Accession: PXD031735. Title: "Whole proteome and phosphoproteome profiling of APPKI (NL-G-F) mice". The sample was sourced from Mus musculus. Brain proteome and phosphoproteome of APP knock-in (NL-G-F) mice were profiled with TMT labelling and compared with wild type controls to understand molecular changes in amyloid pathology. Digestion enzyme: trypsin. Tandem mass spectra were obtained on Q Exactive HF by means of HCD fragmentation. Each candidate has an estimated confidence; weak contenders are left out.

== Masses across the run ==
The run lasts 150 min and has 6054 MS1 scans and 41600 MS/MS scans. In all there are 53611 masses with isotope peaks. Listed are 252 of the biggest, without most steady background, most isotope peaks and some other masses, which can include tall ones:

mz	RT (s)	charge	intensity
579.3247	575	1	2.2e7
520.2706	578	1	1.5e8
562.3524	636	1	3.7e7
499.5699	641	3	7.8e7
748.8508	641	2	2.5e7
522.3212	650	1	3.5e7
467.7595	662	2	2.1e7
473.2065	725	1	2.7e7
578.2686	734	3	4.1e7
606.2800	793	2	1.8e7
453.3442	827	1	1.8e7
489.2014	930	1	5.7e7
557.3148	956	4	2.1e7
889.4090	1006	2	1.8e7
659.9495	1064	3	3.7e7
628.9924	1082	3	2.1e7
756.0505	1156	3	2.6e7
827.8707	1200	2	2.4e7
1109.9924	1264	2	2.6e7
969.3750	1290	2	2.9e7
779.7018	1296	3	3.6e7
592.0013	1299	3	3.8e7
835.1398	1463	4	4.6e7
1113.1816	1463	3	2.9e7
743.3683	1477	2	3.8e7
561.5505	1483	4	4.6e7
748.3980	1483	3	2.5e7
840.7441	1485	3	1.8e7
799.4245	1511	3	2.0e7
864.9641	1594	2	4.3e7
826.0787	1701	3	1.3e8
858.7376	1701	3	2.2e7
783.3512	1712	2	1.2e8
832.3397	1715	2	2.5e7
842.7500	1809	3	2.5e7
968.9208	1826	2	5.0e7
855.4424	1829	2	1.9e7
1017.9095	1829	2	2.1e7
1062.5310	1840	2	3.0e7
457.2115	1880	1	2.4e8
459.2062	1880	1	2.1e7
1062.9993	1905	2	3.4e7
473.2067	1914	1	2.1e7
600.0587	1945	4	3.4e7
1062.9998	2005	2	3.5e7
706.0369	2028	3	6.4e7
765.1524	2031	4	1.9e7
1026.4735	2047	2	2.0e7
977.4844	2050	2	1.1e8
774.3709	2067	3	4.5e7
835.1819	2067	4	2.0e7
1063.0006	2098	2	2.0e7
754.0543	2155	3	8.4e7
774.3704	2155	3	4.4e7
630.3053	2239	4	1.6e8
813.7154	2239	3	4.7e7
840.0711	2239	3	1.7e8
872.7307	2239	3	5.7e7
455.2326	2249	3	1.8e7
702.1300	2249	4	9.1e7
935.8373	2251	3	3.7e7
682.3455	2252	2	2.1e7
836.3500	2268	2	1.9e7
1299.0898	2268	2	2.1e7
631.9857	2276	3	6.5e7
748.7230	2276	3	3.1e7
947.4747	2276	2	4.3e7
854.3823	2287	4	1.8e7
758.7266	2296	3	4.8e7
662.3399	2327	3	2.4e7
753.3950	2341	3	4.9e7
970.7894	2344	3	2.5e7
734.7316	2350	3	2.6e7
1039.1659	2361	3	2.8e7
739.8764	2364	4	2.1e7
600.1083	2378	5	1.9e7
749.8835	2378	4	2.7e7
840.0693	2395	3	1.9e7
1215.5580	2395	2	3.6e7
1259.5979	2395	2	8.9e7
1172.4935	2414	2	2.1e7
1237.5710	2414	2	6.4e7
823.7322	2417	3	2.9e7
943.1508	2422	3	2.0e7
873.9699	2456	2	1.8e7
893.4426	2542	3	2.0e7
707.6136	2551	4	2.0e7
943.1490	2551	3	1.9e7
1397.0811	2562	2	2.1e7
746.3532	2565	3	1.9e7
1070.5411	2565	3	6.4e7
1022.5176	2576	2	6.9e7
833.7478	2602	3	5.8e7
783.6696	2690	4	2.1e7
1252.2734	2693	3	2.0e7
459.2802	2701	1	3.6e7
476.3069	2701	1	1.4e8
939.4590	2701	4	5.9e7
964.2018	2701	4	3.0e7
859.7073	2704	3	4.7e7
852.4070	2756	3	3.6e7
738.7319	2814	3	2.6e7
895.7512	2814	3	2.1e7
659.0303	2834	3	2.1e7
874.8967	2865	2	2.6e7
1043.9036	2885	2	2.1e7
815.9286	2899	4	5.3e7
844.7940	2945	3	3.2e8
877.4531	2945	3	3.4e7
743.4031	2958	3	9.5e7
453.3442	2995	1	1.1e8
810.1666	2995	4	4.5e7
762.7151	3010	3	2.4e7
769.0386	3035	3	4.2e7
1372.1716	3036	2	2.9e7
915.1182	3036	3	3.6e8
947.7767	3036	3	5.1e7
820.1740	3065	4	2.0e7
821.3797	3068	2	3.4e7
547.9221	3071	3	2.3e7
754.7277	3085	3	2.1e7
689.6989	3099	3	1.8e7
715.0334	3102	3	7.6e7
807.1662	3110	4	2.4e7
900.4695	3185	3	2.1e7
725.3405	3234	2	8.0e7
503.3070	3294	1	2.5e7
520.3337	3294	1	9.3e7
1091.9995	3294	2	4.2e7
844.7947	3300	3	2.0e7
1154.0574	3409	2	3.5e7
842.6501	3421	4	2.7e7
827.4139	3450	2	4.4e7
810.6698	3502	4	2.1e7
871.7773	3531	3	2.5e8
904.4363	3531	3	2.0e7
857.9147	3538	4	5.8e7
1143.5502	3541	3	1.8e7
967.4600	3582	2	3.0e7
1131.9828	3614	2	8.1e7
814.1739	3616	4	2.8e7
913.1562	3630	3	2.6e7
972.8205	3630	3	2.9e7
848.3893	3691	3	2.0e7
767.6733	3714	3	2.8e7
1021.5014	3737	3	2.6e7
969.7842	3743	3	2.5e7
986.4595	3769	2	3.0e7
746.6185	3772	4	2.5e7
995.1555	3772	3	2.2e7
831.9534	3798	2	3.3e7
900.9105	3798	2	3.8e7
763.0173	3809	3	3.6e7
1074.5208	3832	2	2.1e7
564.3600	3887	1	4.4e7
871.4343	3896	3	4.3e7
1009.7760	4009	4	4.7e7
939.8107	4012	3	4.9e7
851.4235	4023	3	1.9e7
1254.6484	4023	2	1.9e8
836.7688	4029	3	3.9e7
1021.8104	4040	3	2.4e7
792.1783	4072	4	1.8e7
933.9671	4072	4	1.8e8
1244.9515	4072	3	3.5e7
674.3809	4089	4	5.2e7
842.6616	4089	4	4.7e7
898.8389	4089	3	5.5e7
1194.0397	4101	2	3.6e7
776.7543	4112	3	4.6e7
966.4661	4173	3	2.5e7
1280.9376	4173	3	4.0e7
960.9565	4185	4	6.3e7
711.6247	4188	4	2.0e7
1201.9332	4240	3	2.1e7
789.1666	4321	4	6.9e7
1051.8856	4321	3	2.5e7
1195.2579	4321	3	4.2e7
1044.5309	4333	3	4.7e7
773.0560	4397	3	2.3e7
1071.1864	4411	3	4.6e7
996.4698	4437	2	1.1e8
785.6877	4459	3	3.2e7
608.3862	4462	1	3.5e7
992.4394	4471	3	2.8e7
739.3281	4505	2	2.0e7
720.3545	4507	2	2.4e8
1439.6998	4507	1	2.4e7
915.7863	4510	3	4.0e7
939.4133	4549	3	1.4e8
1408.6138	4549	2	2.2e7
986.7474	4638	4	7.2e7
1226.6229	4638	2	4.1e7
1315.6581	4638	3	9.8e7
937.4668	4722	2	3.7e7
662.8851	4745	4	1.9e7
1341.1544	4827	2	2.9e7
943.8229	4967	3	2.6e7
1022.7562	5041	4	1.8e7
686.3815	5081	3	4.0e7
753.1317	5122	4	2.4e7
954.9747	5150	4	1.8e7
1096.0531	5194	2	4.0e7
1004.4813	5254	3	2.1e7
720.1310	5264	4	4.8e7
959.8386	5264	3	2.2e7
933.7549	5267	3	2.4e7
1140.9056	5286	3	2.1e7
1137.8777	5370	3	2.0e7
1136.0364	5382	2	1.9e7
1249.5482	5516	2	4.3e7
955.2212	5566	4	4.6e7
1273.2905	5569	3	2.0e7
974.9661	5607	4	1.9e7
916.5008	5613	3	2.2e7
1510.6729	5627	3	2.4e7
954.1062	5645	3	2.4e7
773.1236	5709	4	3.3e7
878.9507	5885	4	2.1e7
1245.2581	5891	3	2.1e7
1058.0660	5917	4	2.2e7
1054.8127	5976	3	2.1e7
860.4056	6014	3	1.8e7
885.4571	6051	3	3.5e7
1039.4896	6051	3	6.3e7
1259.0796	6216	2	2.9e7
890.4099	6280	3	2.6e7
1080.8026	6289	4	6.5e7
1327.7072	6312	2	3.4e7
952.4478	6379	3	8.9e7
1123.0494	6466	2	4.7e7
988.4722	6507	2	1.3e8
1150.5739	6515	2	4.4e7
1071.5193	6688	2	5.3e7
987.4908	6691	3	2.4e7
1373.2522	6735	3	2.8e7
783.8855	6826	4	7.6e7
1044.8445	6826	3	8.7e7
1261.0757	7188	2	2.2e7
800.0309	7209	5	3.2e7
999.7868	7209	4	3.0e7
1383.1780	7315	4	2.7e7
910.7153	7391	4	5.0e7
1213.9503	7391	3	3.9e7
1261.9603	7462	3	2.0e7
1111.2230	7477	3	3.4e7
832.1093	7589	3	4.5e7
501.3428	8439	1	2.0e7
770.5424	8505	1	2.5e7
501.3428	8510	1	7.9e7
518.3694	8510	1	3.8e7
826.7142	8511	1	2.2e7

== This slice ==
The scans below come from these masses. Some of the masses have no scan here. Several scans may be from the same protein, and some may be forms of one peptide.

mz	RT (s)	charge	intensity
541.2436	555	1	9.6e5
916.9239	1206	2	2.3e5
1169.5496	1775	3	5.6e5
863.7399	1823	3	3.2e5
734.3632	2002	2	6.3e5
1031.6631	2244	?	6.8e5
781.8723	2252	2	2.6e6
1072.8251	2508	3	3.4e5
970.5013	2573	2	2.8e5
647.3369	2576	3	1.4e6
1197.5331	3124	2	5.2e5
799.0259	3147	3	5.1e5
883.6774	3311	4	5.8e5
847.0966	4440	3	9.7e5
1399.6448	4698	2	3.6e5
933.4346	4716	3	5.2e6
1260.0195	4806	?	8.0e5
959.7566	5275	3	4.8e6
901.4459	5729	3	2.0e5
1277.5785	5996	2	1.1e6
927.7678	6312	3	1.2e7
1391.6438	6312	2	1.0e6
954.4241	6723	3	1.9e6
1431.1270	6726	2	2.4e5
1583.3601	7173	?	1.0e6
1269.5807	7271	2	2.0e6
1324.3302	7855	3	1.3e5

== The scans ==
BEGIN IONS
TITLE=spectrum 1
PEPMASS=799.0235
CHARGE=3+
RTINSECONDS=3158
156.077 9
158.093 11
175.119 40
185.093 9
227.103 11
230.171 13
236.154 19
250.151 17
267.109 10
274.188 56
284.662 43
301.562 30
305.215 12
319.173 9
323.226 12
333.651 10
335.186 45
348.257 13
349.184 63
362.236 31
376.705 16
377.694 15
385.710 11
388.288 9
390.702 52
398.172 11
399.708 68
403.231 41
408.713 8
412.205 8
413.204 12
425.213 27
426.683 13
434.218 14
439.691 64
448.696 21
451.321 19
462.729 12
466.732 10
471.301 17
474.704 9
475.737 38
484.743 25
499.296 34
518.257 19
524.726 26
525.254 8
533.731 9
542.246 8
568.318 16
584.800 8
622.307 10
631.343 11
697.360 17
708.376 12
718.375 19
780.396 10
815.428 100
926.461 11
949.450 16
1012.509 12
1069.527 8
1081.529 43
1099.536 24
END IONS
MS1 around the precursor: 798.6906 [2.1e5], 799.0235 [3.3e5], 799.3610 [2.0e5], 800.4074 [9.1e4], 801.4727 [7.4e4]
Ranking:
  (+304.21)-GHS(+79.97)ETSTLSS(+79.97)QPSIDEVR selected as M+1 (75%)
  (+304.21)-GHS(+79.97)ETSTLS(+79.97)SQPSIDEVR selected as M+1 (10%)
  (+304.21)-GHS(+79.97)ETST(+79.97)LSSQPSIDEVR selected as M+1 (5%)
Protein: RIKEN cDNA D430041D05 gene (D430041D05Rik, A0A2R8VKG2)
Labelled peaks, taking the likeliest candidate: 158.093 y1-NH3, 175.119 y1, 185.093 PS internal, 250.151 b2++, 274.188 y2, 284.662 b3-H3PO4++, 305.215 intact tag, 333.651 b3++, 349.184 b4-H3PO4++, 362.236 b1, 398.172 b4++, 399.708 b5-H3PO4++, 403.231 y3, 413.204 PSID internal, 439.691 b5-H2O++, 448.696 b5++, 471.301 a2, 499.296 b2, 518.257 y4, 533.731 b7-H2O++, 542.246 PSIDE internal, 568.318 b3-H3PO4, 631.343 y5, 697.360 b4-H3PO4, 718.375 y6, 815.428 y7, 926.461 y8-NH3, 1012.509 y9-H3PO4, 1099.536 y10-H3PO4

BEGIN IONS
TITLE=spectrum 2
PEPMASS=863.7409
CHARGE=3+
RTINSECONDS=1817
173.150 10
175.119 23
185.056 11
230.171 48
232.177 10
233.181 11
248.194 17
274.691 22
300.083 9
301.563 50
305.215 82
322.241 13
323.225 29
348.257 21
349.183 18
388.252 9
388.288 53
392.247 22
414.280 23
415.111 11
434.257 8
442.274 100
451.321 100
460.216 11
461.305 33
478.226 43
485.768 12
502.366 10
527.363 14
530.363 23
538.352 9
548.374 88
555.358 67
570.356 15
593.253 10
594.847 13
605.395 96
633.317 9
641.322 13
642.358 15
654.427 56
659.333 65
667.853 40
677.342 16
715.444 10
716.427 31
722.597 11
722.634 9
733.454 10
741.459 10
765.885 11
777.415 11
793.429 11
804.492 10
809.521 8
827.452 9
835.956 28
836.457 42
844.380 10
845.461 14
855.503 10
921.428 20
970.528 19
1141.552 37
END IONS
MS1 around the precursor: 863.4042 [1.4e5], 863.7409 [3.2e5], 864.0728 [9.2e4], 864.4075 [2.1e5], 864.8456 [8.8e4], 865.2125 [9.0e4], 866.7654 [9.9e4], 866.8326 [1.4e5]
Ranking:
  (+304.21)-HIVSNDS(+79.97)SDSDDEAQGPK(+304.21) (40%)
  (+304.21)-HIVSNDSSDS(+79.97)DDEAQGPK(+304.21) (30%)
  (+304.21)-HIVSNDSS(+79.97)DSDDEAQGPK(+304.21) (30%)
Protein: Cytosolic phospholipase A2 (Pla2g4a, P47713)
Labelled peaks, taking the likeliest candidate: 274.691 y2++, 305.215 intact tag, 414.280 a1, 442.274 b1, 451.321 y1, 485.768 b6++, 527.363 a2, 530.363 y2-H2O, 548.374 y2, 555.358 b2, 605.395 y3, 654.427 b3, 715.444 y4-H2O, 716.427 y4-NH3, 733.454 y4, 741.459 b4, 804.492 y5, 844.380 b13-H3PO4++, 855.503 b5, 970.528 b6

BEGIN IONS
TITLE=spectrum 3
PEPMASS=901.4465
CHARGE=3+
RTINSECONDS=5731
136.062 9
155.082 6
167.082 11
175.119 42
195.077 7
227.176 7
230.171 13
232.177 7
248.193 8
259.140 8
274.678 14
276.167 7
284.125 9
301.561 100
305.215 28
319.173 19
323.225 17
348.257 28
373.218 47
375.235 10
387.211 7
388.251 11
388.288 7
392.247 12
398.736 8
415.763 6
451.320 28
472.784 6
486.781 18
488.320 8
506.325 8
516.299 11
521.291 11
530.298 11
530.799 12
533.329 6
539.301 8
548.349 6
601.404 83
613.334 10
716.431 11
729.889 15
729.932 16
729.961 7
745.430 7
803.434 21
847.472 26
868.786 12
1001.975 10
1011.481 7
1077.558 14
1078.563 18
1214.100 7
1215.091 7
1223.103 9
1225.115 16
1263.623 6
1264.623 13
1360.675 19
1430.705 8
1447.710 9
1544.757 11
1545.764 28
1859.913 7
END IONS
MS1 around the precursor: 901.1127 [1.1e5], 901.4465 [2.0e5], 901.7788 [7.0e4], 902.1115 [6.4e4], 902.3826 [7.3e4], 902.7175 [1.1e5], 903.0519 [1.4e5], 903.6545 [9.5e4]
Ranking:
  (+304.21)-SRQS(+79.97)LNSPSPGETEMDLLVTR selected as M+1 (99%)
Protein: RIKEN cDNA D430041D05 gene (D430041D05Rik, A0A2R8VKG2)
Labelled peaks: 175.119 y1, 259.140 y2-NH3, 274.678 b2++, 276.167 y2, 284.125 PGE internal, 305.215 intact tag, 373.218 b4-H3PO4++, 375.235 y3, 392.247 b1, 486.781 b6-H3PO4++, 488.320 y4, 530.298 b7-H3PO4++, 530.799 b7-H3PO4++ 13C, 548.349 b2, 601.404 y5, 716.431 y6, 745.430 b4-H3PO4, 847.472 y7, 1001.975 b16-H3PO4++, 1077.558 y9, 1078.563 y9 13C, 1263.623 y11, 1264.623 y11 13C, 1360.675 y12, 1447.710 y13, 1544.757 y14, 1545.764 y14 13C

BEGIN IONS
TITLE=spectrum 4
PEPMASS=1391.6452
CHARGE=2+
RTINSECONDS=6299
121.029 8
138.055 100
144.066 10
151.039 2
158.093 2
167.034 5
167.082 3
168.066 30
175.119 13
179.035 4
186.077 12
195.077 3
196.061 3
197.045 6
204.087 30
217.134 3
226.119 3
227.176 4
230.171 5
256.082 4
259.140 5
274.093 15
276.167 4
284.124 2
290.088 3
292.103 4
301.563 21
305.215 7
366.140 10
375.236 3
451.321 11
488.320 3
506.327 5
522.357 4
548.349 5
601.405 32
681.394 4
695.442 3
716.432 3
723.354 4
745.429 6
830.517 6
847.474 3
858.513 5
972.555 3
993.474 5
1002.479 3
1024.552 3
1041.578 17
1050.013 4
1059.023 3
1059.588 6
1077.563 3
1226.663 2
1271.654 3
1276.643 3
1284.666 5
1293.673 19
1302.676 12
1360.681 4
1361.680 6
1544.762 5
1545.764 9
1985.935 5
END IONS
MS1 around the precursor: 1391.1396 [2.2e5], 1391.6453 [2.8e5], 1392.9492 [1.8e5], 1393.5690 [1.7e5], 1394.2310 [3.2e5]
Ranking:
  (+304.21)-SRQS(+79.97)LNSPS(+79.97)PGETEMDLLVTR selected as M+1 (50%)
  (+304.21)-SRQS(+79.97)LNS(+79.97)PSPGETEMDLLVTR selected as M+1 (40%)
  (+304.21)-S(+79.97)RQSLNSPS(+79.97)PGETEMDLLVTR selected as M+1 (5%)
Protein: RIKEN cDNA D430041D05 gene (D430041D05Rik, A0A2R8VKG2)
Labelled peaks, taking the likeliest candidate: 158.093 y1-NH3, 175.119 y1, 259.140 y2-NH3, 276.167 y2, 305.215 intact tag, 375.236 y3, 488.320 y4, 548.349 b2, 601.405 y5, 716.432 y6, 745.429 b4-H3PO4, 847.474 y7, 858.513 b5-H3PO4, 972.555 b6-H3PO4, 1059.588 b7-H3PO4, 1077.563 y9, 1360.681 y12, 1361.680 y12 13C

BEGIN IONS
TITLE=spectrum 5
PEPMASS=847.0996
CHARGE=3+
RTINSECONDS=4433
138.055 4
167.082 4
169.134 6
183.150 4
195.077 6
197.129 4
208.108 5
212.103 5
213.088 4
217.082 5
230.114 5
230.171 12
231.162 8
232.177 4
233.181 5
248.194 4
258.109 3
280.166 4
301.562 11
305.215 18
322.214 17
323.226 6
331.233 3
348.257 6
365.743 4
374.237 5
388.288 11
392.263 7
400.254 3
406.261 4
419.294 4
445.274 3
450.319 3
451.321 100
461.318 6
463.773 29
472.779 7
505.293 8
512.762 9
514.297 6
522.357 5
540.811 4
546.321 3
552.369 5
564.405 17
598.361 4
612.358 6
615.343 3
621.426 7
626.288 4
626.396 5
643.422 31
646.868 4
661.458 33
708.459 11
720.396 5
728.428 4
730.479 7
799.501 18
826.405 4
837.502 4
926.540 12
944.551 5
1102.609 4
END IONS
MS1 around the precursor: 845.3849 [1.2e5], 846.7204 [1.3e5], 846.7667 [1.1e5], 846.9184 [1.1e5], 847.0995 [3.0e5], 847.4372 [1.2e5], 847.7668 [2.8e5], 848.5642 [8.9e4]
Ranking:
  (+304.21)-RIS(+79.97)PADTPVSESSS(+79.97)PLK(+304.21) (90%)
Protein: T-box brain protein 1 (Tbr1, Q64336)
Labelled peaks: 169.134 PV-CO internal, 197.129 PV internal, 217.082 DT internal, 231.162 b1++, 305.215 intact tag, 322.214 b3-H3PO4++, 331.233 y3++, 365.743 y4-H3PO4++, 406.261 b5-H3PO4++, 451.321 y1, 461.318 b1, 463.773 b6-H3PO4++, 512.762 b6++, 514.297 b7-H3PO4++, 564.405 y2, 612.358 b9-H3PO4++, 643.422 b3-H3PO4, 661.458 y3, 720.396 b11-H3PO4++, 730.479 y4-H3PO4, 926.540 b6-H3PO4

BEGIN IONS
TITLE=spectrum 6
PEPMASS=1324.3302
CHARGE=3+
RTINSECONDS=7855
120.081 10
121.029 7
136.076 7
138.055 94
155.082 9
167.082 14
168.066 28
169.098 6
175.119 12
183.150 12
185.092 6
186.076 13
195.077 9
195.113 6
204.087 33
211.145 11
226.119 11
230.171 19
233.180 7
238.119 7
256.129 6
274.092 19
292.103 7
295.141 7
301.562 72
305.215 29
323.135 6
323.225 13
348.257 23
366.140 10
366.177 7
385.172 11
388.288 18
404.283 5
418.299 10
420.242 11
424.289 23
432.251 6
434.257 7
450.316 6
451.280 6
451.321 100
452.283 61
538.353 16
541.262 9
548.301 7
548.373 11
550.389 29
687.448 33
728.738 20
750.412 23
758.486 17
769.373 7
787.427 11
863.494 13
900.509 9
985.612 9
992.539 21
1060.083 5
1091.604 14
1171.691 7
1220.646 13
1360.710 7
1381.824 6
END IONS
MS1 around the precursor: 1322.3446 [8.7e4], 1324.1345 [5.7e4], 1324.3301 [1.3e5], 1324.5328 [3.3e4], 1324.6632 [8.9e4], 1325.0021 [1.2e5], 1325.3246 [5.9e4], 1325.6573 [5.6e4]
Ranking:
  (+304.21)-FPSNLEVEAS(+79.97)PQAPSAEVNAS(+79.97)PLWNLAHVK(+304.21) (70%)
  (+304.21)-FPSNLEVEAS(+79.97)PQAPS(+79.97)AEVNASPLWNLAHVK(+304.21) (25%)
Protein: STAGA complex 65 subunit gamma (Supt7l, Q9CZV5)
Labelled peaks, taking the likeliest candidate: 120.081 Imm-F, 238.119 APS-H2O internal, 256.129 APS internal, 305.215 intact tag, 385.172 PSAE internal, 424.289 a1, 451.321 y1, 452.283 b1, 541.262 PSNLE internal, 550.389 y2, 687.448 y3, 750.412 b4, 758.486 y4, 863.494 b5, 985.612 y6, 992.539 b6, 1060.083 y17-H3PO4++, 1091.604 b7, 1171.691 y7, 1220.646 b8, 1360.710 b10-H3PO4, 1381.824 y9

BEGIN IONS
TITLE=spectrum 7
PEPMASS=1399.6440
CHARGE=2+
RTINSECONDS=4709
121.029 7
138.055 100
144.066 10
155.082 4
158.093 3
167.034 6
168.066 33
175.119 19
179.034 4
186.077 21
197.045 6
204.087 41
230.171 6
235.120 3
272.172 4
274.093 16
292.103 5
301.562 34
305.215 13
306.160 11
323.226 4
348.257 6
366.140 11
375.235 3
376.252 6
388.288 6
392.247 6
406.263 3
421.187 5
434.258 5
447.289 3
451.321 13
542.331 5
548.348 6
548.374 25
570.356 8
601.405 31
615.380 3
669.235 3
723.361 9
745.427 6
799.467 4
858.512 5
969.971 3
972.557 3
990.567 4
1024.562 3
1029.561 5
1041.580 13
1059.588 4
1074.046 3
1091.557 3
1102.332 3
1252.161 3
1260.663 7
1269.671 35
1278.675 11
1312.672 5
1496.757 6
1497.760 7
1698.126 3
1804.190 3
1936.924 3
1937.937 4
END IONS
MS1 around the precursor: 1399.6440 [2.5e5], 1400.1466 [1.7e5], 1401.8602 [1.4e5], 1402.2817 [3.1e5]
Ranking:
  (+304.21)-SRQSLNS(+79.97)PS(+79.97)PGETEM(+15.99)DLLVTR selected as M+1 (35%)
  (+304.21)-SRQS(+79.97)LNSPS(+79.97)PGETEM(+15.99)DLLVTR selected as M+1 (20%)
  (+304.21)-SRQSLNS(+79.97)PSPGET(+79.97)EM(+15.99)DLLVTR selected as M+1 (15%)
  (+304.21)-SRQS(+79.97)LNSPSPGET(+79.97)EM(+15.99)DLLVTR selected as M+1 (10%)
Protein: RIKEN cDNA D430041D05 gene (D430041D05Rik, A0A2R8VKG2)
Labelled peaks, taking the likeliest candidate: 158.093 y1-NH3, 175.119 y1, 305.215 intact tag, 375.235 y3, 392.247 b1, 548.348 b2, 601.405 y5, 745.427 b4-H2O, 799.467 y7-CH4SO, 858.512 b5-H2O, 972.557 b6-H2O, 990.567 b6, 1029.561 y9-CH4SO, 1059.588 b7-H3PO4, 1312.672 y12-CH4SO

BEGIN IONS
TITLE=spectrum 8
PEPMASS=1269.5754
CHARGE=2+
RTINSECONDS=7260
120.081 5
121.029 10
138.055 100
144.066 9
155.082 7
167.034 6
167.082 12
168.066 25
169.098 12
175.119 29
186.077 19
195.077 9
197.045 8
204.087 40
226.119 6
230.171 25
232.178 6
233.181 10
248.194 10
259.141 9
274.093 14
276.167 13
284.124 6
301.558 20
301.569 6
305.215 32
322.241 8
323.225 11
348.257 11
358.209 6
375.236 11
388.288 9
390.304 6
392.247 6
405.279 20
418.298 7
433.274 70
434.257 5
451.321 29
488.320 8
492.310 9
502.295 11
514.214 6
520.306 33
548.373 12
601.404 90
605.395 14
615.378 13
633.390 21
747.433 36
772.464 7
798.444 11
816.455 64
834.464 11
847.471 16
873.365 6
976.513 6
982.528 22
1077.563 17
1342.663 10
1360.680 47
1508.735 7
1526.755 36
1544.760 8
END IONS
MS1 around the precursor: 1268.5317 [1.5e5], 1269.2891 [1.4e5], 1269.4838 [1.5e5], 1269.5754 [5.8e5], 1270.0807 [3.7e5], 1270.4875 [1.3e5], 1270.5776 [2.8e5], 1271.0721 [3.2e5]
Ranking:
  (+304.21)-QSLNS(+79.97)PS(+79.97)PGETEMDLLVTR (90%)
Protein: RIKEN cDNA D430041D05 gene (D430041D05Rik, A0A2R8VKG2)
Labelled peaks: 155.082 PG internal, 175.119 y1, 259.141 y2-NH3, 276.167 y2, 284.124 PGE internal, 305.215 intact tag, 358.209 y3-NH3, 375.236 y3, 405.279 a1, 433.274 b1, 488.320 y4, 492.310 a2, 502.295 b2-H2O, 514.214 PGETE internal, 520.306 b2, 601.404 y5, 605.395 a3, 615.378 b3-H2O, 633.390 b3, 747.433 b4, 816.455 b5-H3PO4, 847.471 y7, 976.513 y8, 1077.563 y9, 1342.663 y12-H2O, 1360.680 y12, 1526.755 y14-H3PO4

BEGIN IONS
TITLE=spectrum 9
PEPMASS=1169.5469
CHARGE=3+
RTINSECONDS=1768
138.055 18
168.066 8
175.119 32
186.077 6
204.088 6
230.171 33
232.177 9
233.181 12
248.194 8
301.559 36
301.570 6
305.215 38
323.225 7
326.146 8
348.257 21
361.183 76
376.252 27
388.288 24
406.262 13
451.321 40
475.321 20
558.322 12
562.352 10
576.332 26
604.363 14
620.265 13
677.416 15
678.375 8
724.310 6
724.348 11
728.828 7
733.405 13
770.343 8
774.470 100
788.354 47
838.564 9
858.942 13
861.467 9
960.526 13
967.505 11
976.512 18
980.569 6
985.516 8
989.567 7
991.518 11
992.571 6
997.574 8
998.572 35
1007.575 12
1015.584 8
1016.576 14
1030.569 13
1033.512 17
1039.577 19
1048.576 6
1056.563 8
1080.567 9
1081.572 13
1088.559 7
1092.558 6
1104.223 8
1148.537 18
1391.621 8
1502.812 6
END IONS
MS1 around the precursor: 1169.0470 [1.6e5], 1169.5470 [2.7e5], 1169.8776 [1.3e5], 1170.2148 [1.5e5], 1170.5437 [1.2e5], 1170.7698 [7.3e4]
Ranking:
  (+304.21)-AVEEQGDDQDS(+79.97)EK(+304.21)S(+79.97)K(+304.21)PAGSDGER (99%)
Protein: Heterogeneous nuclear ribonucleoprotein U-like protein 2 (Hnrnpul2, Q00PI9)
Labelled peaks: 175.119 y1, 305.215 intact tag, 348.257 a1, 361.183 y3, 376.252 b1, 475.321 b2, 604.363 b3, 620.265 y6, 733.405 b4, 770.343 y8-H2O, 788.354 y8, 861.467 b5, 1033.512 b7, 1148.537 b8, 1391.621 b10

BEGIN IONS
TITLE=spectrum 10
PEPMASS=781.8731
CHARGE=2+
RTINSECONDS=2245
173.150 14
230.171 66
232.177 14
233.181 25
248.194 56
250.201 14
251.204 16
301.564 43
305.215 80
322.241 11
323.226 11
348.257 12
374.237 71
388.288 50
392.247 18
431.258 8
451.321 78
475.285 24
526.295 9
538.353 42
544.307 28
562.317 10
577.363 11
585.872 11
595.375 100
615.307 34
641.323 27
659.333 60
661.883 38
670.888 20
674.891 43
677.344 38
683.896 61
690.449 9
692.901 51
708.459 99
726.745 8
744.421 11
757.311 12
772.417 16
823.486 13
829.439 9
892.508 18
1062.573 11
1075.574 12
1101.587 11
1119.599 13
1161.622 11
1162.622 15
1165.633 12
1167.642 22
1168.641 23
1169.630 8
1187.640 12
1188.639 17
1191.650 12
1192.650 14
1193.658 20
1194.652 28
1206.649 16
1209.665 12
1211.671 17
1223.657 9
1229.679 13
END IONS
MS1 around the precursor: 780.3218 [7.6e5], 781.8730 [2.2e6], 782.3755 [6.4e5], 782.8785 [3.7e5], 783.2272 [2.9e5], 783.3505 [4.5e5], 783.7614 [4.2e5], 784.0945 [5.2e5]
Ranking:
  (+304.21)-ST(+79.97)S(+79.97)DIGSK(+304.21) (75%)
  (+304.21)-S(+79.97)TS(+79.97)DIGSK(+304.21) (25%)
Protein: RIKEN cDNA D430041D05 gene (D430041D05Rik, A0A2R8VKG2)
Labelled peaks, taking the likeliest candidate: 305.215 intact tag, 392.247 b1, 451.321 y1, 475.285 b2-H3PO4, 538.353 y2, 577.363 y3-H2O, 595.375 y3, 690.449 y4-H2O, 708.459 y4, 757.311 b4-H3PO4, 823.486 y5, 892.508 y6-H3PO4

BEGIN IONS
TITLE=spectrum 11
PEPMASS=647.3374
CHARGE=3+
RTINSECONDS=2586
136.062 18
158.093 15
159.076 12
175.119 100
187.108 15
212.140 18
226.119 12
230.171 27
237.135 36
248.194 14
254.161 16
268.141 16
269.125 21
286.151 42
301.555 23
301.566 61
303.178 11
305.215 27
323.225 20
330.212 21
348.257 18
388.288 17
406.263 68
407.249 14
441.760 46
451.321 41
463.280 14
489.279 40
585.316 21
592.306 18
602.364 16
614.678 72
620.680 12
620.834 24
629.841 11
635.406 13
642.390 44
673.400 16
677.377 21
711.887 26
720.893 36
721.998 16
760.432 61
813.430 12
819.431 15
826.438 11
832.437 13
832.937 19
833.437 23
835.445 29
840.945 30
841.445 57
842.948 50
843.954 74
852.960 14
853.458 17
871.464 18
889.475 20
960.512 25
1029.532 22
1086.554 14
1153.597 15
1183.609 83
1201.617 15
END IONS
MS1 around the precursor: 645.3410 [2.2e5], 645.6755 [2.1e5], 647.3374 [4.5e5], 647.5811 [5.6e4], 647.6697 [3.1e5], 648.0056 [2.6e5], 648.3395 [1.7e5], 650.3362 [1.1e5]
Ranking:
  (+304.21)-TPRPGS(+79.97)AESALSVQR (99%)
Protein: Palmitoyltransferase ZDHHC8 (Zdhhc8, Q5Y5T5)
Labelled peaks: 158.093 y1-NH3, 159.076 SA internal, 175.119 y1, 187.108 SV internal, 254.161 PR internal, 286.151 y2-NH3, 303.178 y2, 305.215 intact tag, 330.212 b3++, 406.263 b1, 407.249 b5++, 441.760 b6-H3PO4++, 489.279 y4, 585.316 b9-H3PO4++, 592.306 y12-H3PO4++, 602.364 y5, 614.678 parent-H3PO4+++, 620.834 b10-H3PO4++, 642.390 b3-NH3, 673.400 y6, 677.377 b11-H3PO4++, 720.893 b12-H3PO4++, 760.432 y7, 871.464 y8-H2O, 889.475 y8, 960.512 y9, 1029.532 y10-H3PO4, 1086.554 y11-H3PO4, 1183.609 y12-H3PO4

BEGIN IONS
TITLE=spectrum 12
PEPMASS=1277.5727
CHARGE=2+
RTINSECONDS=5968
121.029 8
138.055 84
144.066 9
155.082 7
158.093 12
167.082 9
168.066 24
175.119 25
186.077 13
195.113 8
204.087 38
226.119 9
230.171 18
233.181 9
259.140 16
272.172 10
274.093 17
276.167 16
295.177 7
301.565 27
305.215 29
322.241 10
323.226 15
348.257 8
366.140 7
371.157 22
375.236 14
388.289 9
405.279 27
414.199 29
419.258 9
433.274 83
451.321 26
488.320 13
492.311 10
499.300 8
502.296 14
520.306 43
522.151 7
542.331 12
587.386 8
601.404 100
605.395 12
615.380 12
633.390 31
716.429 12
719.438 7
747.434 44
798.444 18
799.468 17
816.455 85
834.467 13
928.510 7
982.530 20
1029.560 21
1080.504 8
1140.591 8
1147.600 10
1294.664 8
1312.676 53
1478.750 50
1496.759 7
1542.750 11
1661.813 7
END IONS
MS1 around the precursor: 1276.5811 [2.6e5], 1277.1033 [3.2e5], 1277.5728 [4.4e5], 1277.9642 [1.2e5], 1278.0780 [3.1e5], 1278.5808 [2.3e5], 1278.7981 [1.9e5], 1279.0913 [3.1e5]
Compared with scan 8, this peptide measures about 15.99 Da heavier. Recurring here: that scan's b2, b3, b4, y1, y2, y3, y4 and y5.
Ranking:
  (+304.21)-QSLNS(+79.97)PS(+79.97)PGETEM(+15.99)DLLVTR (75%)
  (+304.21)-QSLNS(+79.97)PSPGET(+79.97)EM(+15.99)DLLVTR (10%)
Protein: RIKEN cDNA D430041D05 gene (D430041D05Rik, A0A2R8VKG2)
Labelled peaks, taking the likeliest candidate: 155.082 PG internal, 158.093 y1-NH3, 175.119 y1, 259.140 y2-NH3, 276.167 y2, 305.215 intact tag, 375.236 y3, 405.279 a1, 433.274 b1, 488.320 y4, 492.311 a2, 502.296 b2-H2O, 520.306 b2, 601.404 y5, 605.395 a3, 615.380 b3-H2O, 633.390 b3, 716.429 y6, 719.438 a4, 747.434 b4, 799.468 y7-CH4SO, 816.455 b5-H3PO4, 928.510 y8-CH4SO, 1029.560 y9-CH4SO, 1080.504 b7-H3PO4, 1312.676 y12-CH4SO, 1542.750 y14-H3PO4

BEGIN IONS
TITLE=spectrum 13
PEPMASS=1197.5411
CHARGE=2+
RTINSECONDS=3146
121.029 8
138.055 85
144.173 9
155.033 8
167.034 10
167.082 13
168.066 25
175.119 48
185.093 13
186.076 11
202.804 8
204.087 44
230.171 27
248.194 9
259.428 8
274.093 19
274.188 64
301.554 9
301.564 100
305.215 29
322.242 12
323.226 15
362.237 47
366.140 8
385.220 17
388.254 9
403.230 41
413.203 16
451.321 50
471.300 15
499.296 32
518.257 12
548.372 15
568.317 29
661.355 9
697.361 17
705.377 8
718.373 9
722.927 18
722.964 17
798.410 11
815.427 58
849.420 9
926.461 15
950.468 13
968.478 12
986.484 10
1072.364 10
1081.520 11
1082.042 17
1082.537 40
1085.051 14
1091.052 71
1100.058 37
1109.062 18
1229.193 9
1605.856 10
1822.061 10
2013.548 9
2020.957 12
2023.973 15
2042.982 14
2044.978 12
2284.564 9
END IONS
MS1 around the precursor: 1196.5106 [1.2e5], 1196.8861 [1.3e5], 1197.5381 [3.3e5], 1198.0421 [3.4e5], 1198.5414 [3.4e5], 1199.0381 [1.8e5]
Ranking:
  (+304.21)-GHS(+79.97)ETSTLSS(+79.97)QPSIDEVR (30%)
  (+304.21)-GHS(+79.97)ETSTLS(+79.97)SQPSIDEVR (20%)
  (+304.21)-GHSETS(+79.97)TLSS(+79.97)QPSIDEVR (5%)
Protein: RIKEN cDNA D430041D05 gene (D430041D05Rik, A0A2R8VKG2), if the peptide is right
Labelled peaks, taking the likeliest candidate: 175.119 y1, 274.188 y2, 305.215 intact tag, 362.237 b1, 385.220 y3-H2O, 403.230 y3, 413.203 PSID internal, 471.300 a2, 499.296 b2, 518.257 y4, 568.317 b3-H3PO4, 697.361 b4-H3PO4, 718.373 y6, 798.410 b5-H3PO4, 815.427 y7, 926.461 y8-NH3, 986.484 b7-H3PO4

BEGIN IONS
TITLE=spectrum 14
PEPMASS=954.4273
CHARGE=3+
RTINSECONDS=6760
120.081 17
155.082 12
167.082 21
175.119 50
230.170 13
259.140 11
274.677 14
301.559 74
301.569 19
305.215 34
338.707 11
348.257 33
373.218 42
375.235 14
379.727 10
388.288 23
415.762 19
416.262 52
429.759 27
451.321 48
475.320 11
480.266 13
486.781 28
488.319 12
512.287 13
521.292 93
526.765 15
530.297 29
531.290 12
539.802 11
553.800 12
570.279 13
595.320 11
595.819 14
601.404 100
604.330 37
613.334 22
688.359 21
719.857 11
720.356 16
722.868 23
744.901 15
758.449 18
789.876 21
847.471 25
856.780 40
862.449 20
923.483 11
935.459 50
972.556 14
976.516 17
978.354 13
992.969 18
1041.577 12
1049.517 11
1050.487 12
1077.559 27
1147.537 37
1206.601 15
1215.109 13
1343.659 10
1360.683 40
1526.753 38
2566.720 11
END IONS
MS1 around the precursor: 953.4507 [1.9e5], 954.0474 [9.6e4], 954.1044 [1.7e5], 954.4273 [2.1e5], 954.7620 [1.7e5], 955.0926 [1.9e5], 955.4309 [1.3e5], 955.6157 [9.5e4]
Relative to scan 8, this peptide measures about 323.12 Da heavier. Recurring here: scan 8's y1, y3, y4, y5, y7, y8, y9 and y12.
Ranking:
  (+304.21)-SRQS(+79.97)LNS(+79.97)PS(+79.97)PGETEMDLLVTR (98%)
Protein: RIKEN cDNA D430041D05 gene (D430041D05Rik, A0A2R8VKG2)
Labelled peaks: 175.119 y1, 259.140 y2-NH3, 274.677 b2++, 305.215 intact tag, 338.707 b3++, 373.218 b4-H3PO4++, 375.235 y3, 429.759 b5-H3PO4++, 486.781 b6-H3PO4++, 488.319 y4, 526.765 b6-H2O++, 570.279 b7-H3PO4++, 601.404 y5, 847.471 y7, 972.556 b6-H3PO4, 976.516 y8, 1077.559 y9, 1206.601 y10, 1343.659 y12-NH3, 1360.683 y12, 1526.753 y14-H3PO4

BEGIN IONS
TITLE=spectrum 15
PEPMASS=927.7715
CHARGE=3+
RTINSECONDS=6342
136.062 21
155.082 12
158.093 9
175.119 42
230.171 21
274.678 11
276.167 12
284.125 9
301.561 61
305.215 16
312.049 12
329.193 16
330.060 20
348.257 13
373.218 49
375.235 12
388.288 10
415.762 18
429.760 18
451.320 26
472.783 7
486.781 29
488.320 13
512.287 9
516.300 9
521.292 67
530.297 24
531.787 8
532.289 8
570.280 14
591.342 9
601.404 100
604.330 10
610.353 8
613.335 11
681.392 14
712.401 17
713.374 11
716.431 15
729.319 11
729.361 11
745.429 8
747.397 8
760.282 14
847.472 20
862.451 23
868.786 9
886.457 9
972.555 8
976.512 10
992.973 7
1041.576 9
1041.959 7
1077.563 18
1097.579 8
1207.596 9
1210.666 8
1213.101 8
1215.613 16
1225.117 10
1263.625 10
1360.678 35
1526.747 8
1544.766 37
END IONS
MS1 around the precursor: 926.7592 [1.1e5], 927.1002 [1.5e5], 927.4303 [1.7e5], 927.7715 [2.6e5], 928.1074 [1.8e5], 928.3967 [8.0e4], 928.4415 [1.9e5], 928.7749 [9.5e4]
Compared with scan 14, this peptide measures about 79.97 Da lighter. Shared peaks include that scan's y1, y3, y4, y5, y7, y8, y9 and y12.
Ranking:
  (+304.21)-SRQS(+79.97)LNS(+79.97)PSPGETEMDLLVTR (85%)
  (+304.21)-S(+79.97)RQSLNS(+79.97)PSPGETEMDLLVTR (10%)
Protein: RIKEN cDNA D430041D05 gene (D430041D05Rik, A0A2R8VKG2)
Labelled peaks, taking the likeliest candidate: 155.082 PG internal, 158.093 y1-NH3, 175.119 y1, 274.678 b2++, 276.167 y2, 284.125 PGE internal, 305.215 intact tag, 373.218 b4-H3PO4++, 375.235 y3, 429.760 b5-H3PO4++, 486.781 b6-H3PO4++, 488.320 y4, 570.280 b7-H3PO4++, 601.404 y5, 716.431 y6, 745.429 b4-H3PO4, 847.472 y7, 972.555 b6-H3PO4, 976.512 y8, 1041.959 b16-H3PO4++, 1077.563 y9, 1263.625 y11, 1360.678 y12, 1526.747 y14-H2O, 1544.766 y14

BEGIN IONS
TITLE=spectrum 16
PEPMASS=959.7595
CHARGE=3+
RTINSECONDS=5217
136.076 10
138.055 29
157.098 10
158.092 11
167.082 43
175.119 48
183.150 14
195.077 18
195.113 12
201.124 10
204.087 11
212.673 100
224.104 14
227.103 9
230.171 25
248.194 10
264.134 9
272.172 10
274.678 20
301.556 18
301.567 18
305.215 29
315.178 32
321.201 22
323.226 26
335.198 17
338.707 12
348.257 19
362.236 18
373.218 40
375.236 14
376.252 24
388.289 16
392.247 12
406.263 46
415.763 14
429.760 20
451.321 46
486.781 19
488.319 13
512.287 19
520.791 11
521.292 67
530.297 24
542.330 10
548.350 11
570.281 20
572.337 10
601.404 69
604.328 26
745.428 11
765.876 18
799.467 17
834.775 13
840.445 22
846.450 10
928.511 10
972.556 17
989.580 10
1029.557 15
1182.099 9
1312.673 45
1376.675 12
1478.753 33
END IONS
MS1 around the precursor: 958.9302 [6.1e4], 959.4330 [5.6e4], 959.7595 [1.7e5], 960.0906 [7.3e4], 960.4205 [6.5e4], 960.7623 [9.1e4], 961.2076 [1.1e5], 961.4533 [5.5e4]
Against scan 14, this peptide measures about 16.00 Da heavier. Shared peaks include that scan's b2++, b3++, y1, y3, y4 and y5. Moved by the same mass: scan 14's y12 to 1376.675.
Ranking:
  (+304.21)-SRQS(+79.97)LNS(+79.97)PS(+79.97)PGETEM(+15.99)DLLVTR (90%)
Protein: RIKEN cDNA D430041D05 gene (D430041D05Rik, A0A2R8VKG2)
Labelled peaks: 158.092 y1-NH3, 175.119 y1, 274.678 b2++, 305.215 intact tag, 338.707 b3++, 373.218 b4-H3PO4++, 375.236 y3, 392.247 b1, 429.760 b5-H3PO4++, 486.781 b6-H3PO4++, 488.319 y4, 548.350 b2, 570.281 b7-H3PO4++, 601.404 y5, 745.428 b4-H3PO4, 799.467 y7-CH4SO, 928.511 y8-CH4SO, 972.556 b6-H3PO4, 1029.557 y9-CH4SO, 1312.673 y12-CH4SO, 1376.675 y12

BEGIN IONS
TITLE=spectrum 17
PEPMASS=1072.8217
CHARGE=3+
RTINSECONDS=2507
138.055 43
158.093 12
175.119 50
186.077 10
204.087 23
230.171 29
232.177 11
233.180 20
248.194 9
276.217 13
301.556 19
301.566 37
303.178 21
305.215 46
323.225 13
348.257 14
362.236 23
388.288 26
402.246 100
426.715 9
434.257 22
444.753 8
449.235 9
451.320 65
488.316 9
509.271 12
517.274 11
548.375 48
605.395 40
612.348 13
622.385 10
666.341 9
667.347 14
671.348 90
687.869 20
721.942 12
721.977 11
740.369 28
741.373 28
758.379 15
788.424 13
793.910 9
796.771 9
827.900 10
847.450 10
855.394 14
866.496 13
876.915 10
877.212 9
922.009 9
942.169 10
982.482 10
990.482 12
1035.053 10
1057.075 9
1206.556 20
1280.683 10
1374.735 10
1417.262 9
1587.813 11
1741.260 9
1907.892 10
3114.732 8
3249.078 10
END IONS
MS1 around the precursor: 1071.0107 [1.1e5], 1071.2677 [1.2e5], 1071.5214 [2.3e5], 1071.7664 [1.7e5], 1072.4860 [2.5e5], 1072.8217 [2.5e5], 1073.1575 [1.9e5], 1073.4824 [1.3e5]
Ranking:
  (+304.21)-GM(+15.99)TNQSDTDNFPDSK(+304.21)DS(+79.97)PGDVQR selected as M+1 (70%)
  (+304.21)-GM(+15.99)TNQSDTDNFPDS(+79.97)K(+304.21)DSPGDVQR selected as M+1 (30%)
Protein: T-box brain protein 1 (Tbr1, Q64336)
Labelled peaks, taking the likeliest candidate: 158.093 y1-NH3, 175.119 y1, 303.178 y2, 305.215 intact tag, 362.236 b1, 402.246 y3, 509.271 b2, 517.274 y4, 671.348 y6, 687.869 y10-H3PO4++, 740.369 y7-H3PO4, 741.373 y7-H3PO4 13C, 788.424 b5-CH4SO, 793.910 y12-H3PO4++, 847.450 PDSK(+304.21)D internal, 855.394 y8-H3PO4, 990.482 b7-CH4SO, 1206.556 b9-CH4SO, 1374.735 y10-H3PO4

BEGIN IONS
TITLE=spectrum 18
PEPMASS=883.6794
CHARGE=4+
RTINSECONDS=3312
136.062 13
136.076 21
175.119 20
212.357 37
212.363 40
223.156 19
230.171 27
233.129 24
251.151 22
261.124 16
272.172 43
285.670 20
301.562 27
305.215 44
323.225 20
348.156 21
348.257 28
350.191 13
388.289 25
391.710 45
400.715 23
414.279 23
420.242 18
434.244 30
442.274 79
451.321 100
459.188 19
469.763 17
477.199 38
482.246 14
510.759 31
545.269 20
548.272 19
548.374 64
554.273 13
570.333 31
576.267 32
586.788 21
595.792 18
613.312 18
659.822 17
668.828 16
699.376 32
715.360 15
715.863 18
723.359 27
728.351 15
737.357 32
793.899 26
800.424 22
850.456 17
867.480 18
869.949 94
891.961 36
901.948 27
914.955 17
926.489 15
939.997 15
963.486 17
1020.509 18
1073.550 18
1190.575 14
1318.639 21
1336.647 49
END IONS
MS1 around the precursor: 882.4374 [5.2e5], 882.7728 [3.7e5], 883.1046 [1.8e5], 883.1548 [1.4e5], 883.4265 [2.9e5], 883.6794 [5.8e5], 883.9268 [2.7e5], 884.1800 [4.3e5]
Ranking:
  (+304.21)-HQETYGSTQHLPYS(+79.97)EVVTSAPGTM(+15.99)TRPR selected as M+1 (25%)
  (+304.21)-HQETYGSTQHLPYSEVVT(+79.97)SAPGTM(+15.99)TRPR selected as M+1 (20%)
  (+304.21)-HQETYGSTQHLPYSEVVTS(+79.97)APGTM(+15.99)TRPR selected as M+1 (20%)
  (+304.21)-HQETYGSTQHLPYSEVVTSAPGTM(+15.99)T(+79.97)RPR selected as M+1 (15%)
Protein: RIKEN cDNA D430041D05 gene (D430041D05Rik, A0A2R8VKG2), if the peptide is right
Labelled peaks, taking the likeliest candidate: 136.076 Imm-Y, 175.119 y1, 223.156 HL-CO internal, 233.129 PY-CO internal, 251.151 HL internal, 261.124 PY internal, 272.172 y2, 285.670 b2++, 305.215 intact tag, 350.191 b3++, 391.710 b4-H2O++, 400.715 b4++, 414.279 a1, 442.274 b1, 482.246 b5++, 510.759 b6++, 554.273 b7++, 570.333 b2, 659.822 b9-H2O++, 668.828 b9++, 699.376 b3, 728.351 b10-H2O++, 737.357 b10++, 793.899 b11++, 800.424 b4, 867.480 y8-CH4SO, 914.955 b13-H2O++, 963.486 b5, 1020.509 b6, 1318.639 b9-H2O, 1336.647 b9

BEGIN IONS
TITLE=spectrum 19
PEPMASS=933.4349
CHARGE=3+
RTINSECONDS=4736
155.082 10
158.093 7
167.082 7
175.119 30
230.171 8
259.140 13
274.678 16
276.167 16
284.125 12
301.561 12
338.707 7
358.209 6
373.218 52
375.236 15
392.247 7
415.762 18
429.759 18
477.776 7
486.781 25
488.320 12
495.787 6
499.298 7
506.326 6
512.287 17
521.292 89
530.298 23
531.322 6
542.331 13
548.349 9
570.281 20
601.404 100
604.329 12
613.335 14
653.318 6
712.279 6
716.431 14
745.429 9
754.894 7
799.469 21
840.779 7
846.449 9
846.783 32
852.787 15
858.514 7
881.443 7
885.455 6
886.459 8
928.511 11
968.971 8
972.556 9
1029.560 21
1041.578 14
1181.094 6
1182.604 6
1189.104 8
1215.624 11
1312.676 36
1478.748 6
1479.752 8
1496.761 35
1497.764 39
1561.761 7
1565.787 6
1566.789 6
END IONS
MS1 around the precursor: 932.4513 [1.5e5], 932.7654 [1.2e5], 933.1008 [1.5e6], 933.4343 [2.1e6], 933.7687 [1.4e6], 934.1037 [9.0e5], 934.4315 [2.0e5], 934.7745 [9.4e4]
Ranking:
  (+304.21)-SRQS(+79.97)LNS(+79.97)PSPGETEM(+15.99)DLLVTR selected as M+1 (65%)
  (+304.21)-SRQS(+79.97)LNSPS(+79.97)PGETEM(+15.99)DLLVTR selected as M+1 (20%)
  (+304.21)-SRQS(+79.97)LNSPSPGET(+79.97)EM(+15.99)DLLVTR selected as M+1 (10%)
Protein: RIKEN cDNA D430041D05 gene (D430041D05Rik, A0A2R8VKG2)
Labelled peaks, taking the likeliest candidate: 155.082 PG internal, 158.093 y1-NH3, 175.119 y1, 259.140 y2-NH3, 274.678 b2++, 276.167 y2, 284.125 PGE internal, 338.707 b3++, 358.209 y3-NH3, 373.218 b4-H3PO4++, 375.236 y3, 392.247 b1, 429.759 b5-H3PO4++, 486.781 b6-H3PO4++, 488.320 y4, 531.322 b2-NH3, 548.349 b2, 570.281 b7-H3PO4++, 601.404 y5, 716.431 y6, 745.429 b4-H3PO4, 799.469 y7-CH4SO, 858.514 b5-H3PO4, 928.511 y8-CH4SO, 972.556 b6-H3PO4, 1029.560 y9-CH4SO, 1215.624 y11-CH4SO, 1312.676 y12-CH4SO, 1496.761 y14-CH4SO, 1497.764 y14-CH4SO 13C

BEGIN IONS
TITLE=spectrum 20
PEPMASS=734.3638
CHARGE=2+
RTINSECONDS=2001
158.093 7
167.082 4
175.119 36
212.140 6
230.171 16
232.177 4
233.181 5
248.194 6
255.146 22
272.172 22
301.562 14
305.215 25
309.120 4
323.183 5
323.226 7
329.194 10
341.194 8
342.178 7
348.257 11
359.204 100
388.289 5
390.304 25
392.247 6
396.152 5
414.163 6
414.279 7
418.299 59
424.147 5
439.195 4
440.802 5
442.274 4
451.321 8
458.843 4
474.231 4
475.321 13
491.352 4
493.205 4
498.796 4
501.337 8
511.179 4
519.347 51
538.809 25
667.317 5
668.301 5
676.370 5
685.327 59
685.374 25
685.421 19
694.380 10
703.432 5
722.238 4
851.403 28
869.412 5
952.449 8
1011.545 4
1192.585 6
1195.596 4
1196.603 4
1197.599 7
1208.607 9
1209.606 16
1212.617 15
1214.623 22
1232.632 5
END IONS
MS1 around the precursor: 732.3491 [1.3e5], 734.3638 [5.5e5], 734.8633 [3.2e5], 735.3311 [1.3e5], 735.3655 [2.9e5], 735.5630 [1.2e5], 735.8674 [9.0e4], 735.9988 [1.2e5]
Ranking:
  (+304.21)-LTPS(+79.97)PNDSPR (99%)
Protein: T-box brain protein 1 (Tbr1, Q64336)
Labelled peaks: 158.093 y1-NH3, 175.119 y1, 255.146 y2-NH3, 272.172 y2, 305.215 intact tag, 341.194 y3-H2O, 342.178 y3-NH3, 359.204 y3, 390.304 a1, 414.163 PNDS internal, 418.299 b1, 474.231 y4, 491.352 a2, 501.337 b2-H2O, 519.347 b2, 667.317 y6-H2O, 668.301 y6-NH3, 685.327 y6, 685.374 parent-H3PO4++, 685.421 b4-H3PO4, 851.403 y8-H3PO4, 952.449 y9-H3PO4, 1011.545 b7-H3PO4

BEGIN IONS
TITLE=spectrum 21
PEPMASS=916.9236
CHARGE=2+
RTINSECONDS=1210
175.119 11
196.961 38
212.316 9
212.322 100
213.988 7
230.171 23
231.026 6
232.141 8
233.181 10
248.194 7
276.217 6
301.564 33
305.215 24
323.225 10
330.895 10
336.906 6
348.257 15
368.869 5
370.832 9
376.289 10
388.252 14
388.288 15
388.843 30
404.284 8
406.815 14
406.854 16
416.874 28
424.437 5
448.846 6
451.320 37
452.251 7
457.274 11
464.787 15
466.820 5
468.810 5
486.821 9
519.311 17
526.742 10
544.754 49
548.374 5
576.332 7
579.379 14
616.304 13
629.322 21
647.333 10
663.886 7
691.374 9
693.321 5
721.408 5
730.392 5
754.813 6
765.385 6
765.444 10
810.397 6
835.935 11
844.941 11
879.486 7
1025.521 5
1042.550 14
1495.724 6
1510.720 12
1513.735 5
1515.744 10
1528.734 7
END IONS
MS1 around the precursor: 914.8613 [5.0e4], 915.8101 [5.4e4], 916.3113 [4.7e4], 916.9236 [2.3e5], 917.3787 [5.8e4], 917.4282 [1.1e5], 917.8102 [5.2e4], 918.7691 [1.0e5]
Ranking:
  (+304.21)-M(+15.99)S(+79.97)GDYNGEQK(+304.21) (90%)
Protein: Inactive phospholipase C-like protein 1 (Plcl1, Q3USB7)
Labelled peaks: 305.215 intact tag, 451.320 y1, 452.251 b1, 579.379 y2, 693.321 b4-H3PO4, 765.444 y4, 879.486 y5, 1025.521 y6-NH3, 1042.550 y6

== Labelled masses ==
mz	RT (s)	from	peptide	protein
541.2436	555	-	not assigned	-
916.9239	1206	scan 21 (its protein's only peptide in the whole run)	(+304.21)-M(+15.99)S(+79.97)GDYNGEQK(+304.21)	Plcl1 (rests on one peptide)
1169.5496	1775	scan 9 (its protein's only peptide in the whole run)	(+304.21)-AVEEQGDDQDS(+79.97)EK(+304.21)S(+79.97)K(+304.21)PAGSDGER	Hnrnpul2 (rests on one peptide)
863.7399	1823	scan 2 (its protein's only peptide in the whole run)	(+304.21)-HIVSNDS(+79.97)SDSDDEAQGPK(+304.21) (site uncertain)	Pla2g4a (rests on one peptide)
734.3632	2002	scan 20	(+304.21)-LTPS(+79.97)PNDSPR	Tbr1
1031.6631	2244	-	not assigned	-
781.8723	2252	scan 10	(+304.21)-ST(+79.97)S(+79.97)DIGSK(+304.21) (site uncertain)	RIKEN cDNA D430041D05 gene (A0A2R8VKG2)
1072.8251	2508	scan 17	(+304.21)-GM(+15.99)TNQSDTDNFPDSK(+304.21)DS(+79.97)PGDVQR selected as M+1 (site uncertain)	Tbr1
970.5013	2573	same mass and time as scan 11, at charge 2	(+304.21)-TPRPGS(+79.97)AESALSVQR	Zdhhc8
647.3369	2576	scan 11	(+304.21)-TPRPGS(+79.97)AESALSVQR	Zdhhc8
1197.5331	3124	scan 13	(+304.21)-GHS(+79.97)ETSTLSS(+79.97)QPSIDEVR (only a guess)	RIKEN cDNA D430041D05 gene (A0A2R8VKG2), if the peptide is right
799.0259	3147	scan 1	(+304.21)-GHS(+79.97)ETSTLSS(+79.97)QPSIDEVR selected as M+1 (site uncertain)	RIKEN cDNA D430041D05 gene (A0A2R8VKG2)
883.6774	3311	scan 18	(+304.21)-HQETYGSTQHLPYS(+79.97)EVVTSAPGTM(+15.99)TRPR selected as M+1 (only a guess)	RIKEN cDNA D430041D05 gene (A0A2R8VKG2), if the peptide is right
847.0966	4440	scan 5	(+304.21)-RIS(+79.97)PADTPVSESSS(+79.97)PLK(+304.21)	Tbr1
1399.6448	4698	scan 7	(+304.21)-SRQSLNS(+79.97)PS(+79.97)PGETEM(+15.99)DLLVTR selected as M+1 (site uncertain)	RIKEN cDNA D430041D05 gene (A0A2R8VKG2)
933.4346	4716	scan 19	(+304.21)-SRQS(+79.97)LNS(+79.97)PSPGETEM(+15.99)DLLVTR selected as M+1 (site uncertain)	RIKEN cDNA D430041D05 gene (A0A2R8VKG2)
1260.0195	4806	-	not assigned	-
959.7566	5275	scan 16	(+304.21)-SRQS(+79.97)LNS(+79.97)PS(+79.97)PGETEM(+15.99)DLLVTR	RIKEN cDNA D430041D05 gene (A0A2R8VKG2)
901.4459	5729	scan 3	(+304.21)-SRQS(+79.97)LNSPSPGETEMDLLVTR selected as M+1	RIKEN cDNA D430041D05 gene (A0A2R8VKG2)
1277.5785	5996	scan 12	(+304.21)-QSLNS(+79.97)PS(+79.97)PGETEM(+15.99)DLLVTR (site uncertain)	RIKEN cDNA D430041D05 gene (A0A2R8VKG2)
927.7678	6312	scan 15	(+304.21)-SRQS(+79.97)LNS(+79.97)PSPGETEMDLLVTR (site uncertain)	RIKEN cDNA D430041D05 gene (A0A2R8VKG2)
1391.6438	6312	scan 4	(+304.21)-SRQS(+79.97)LNSPS(+79.97)PGETEMDLLVTR selected as M+1 (site uncertain)	RIKEN cDNA D430041D05 gene (A0A2R8VKG2)
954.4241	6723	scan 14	(+304.21)-SRQS(+79.97)LNS(+79.97)PS(+79.97)PGETEMDLLVTR	RIKEN cDNA D430041D05 gene (A0A2R8VKG2)
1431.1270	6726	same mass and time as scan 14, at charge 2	(+304.21)-SRQS(+79.97)LNS(+79.97)PS(+79.97)PGETEMDLLVTR	RIKEN cDNA D430041D05 gene (A0A2R8VKG2)
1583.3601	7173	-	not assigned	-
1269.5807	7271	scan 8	(+304.21)-QSLNS(+79.97)PS(+79.97)PGETEMDLLVTR	RIKEN cDNA D430041D05 gene (A0A2R8VKG2)
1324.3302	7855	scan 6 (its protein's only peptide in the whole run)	(+304.21)-FPSNLEVEAS(+79.97)PQAPSAEVNAS(+79.97)PLWNLAHVK(+304.21) (site uncertain)	Supt7l (rests on one peptide)

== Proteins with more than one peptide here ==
- Scans 1, 3, 4, 7, 8, 10, 12, 14, 15, 16 and 19: 4 peptides of RIKEN cDNA D430041D05 gene (D430041D05Rik, A0A2R8VKG2). These scans cover residues 1723-1743, 1784-1801 and 1907-1914 of its 2099 residues. Scans 13 and 18 may belong here too.
- Scans 5, 17 and 20: 3 peptides of T-box brain protein 1 (Tbr1, Q64336). These scans cover residues 58-80, 407-416 and 638-654 of its 681 residues.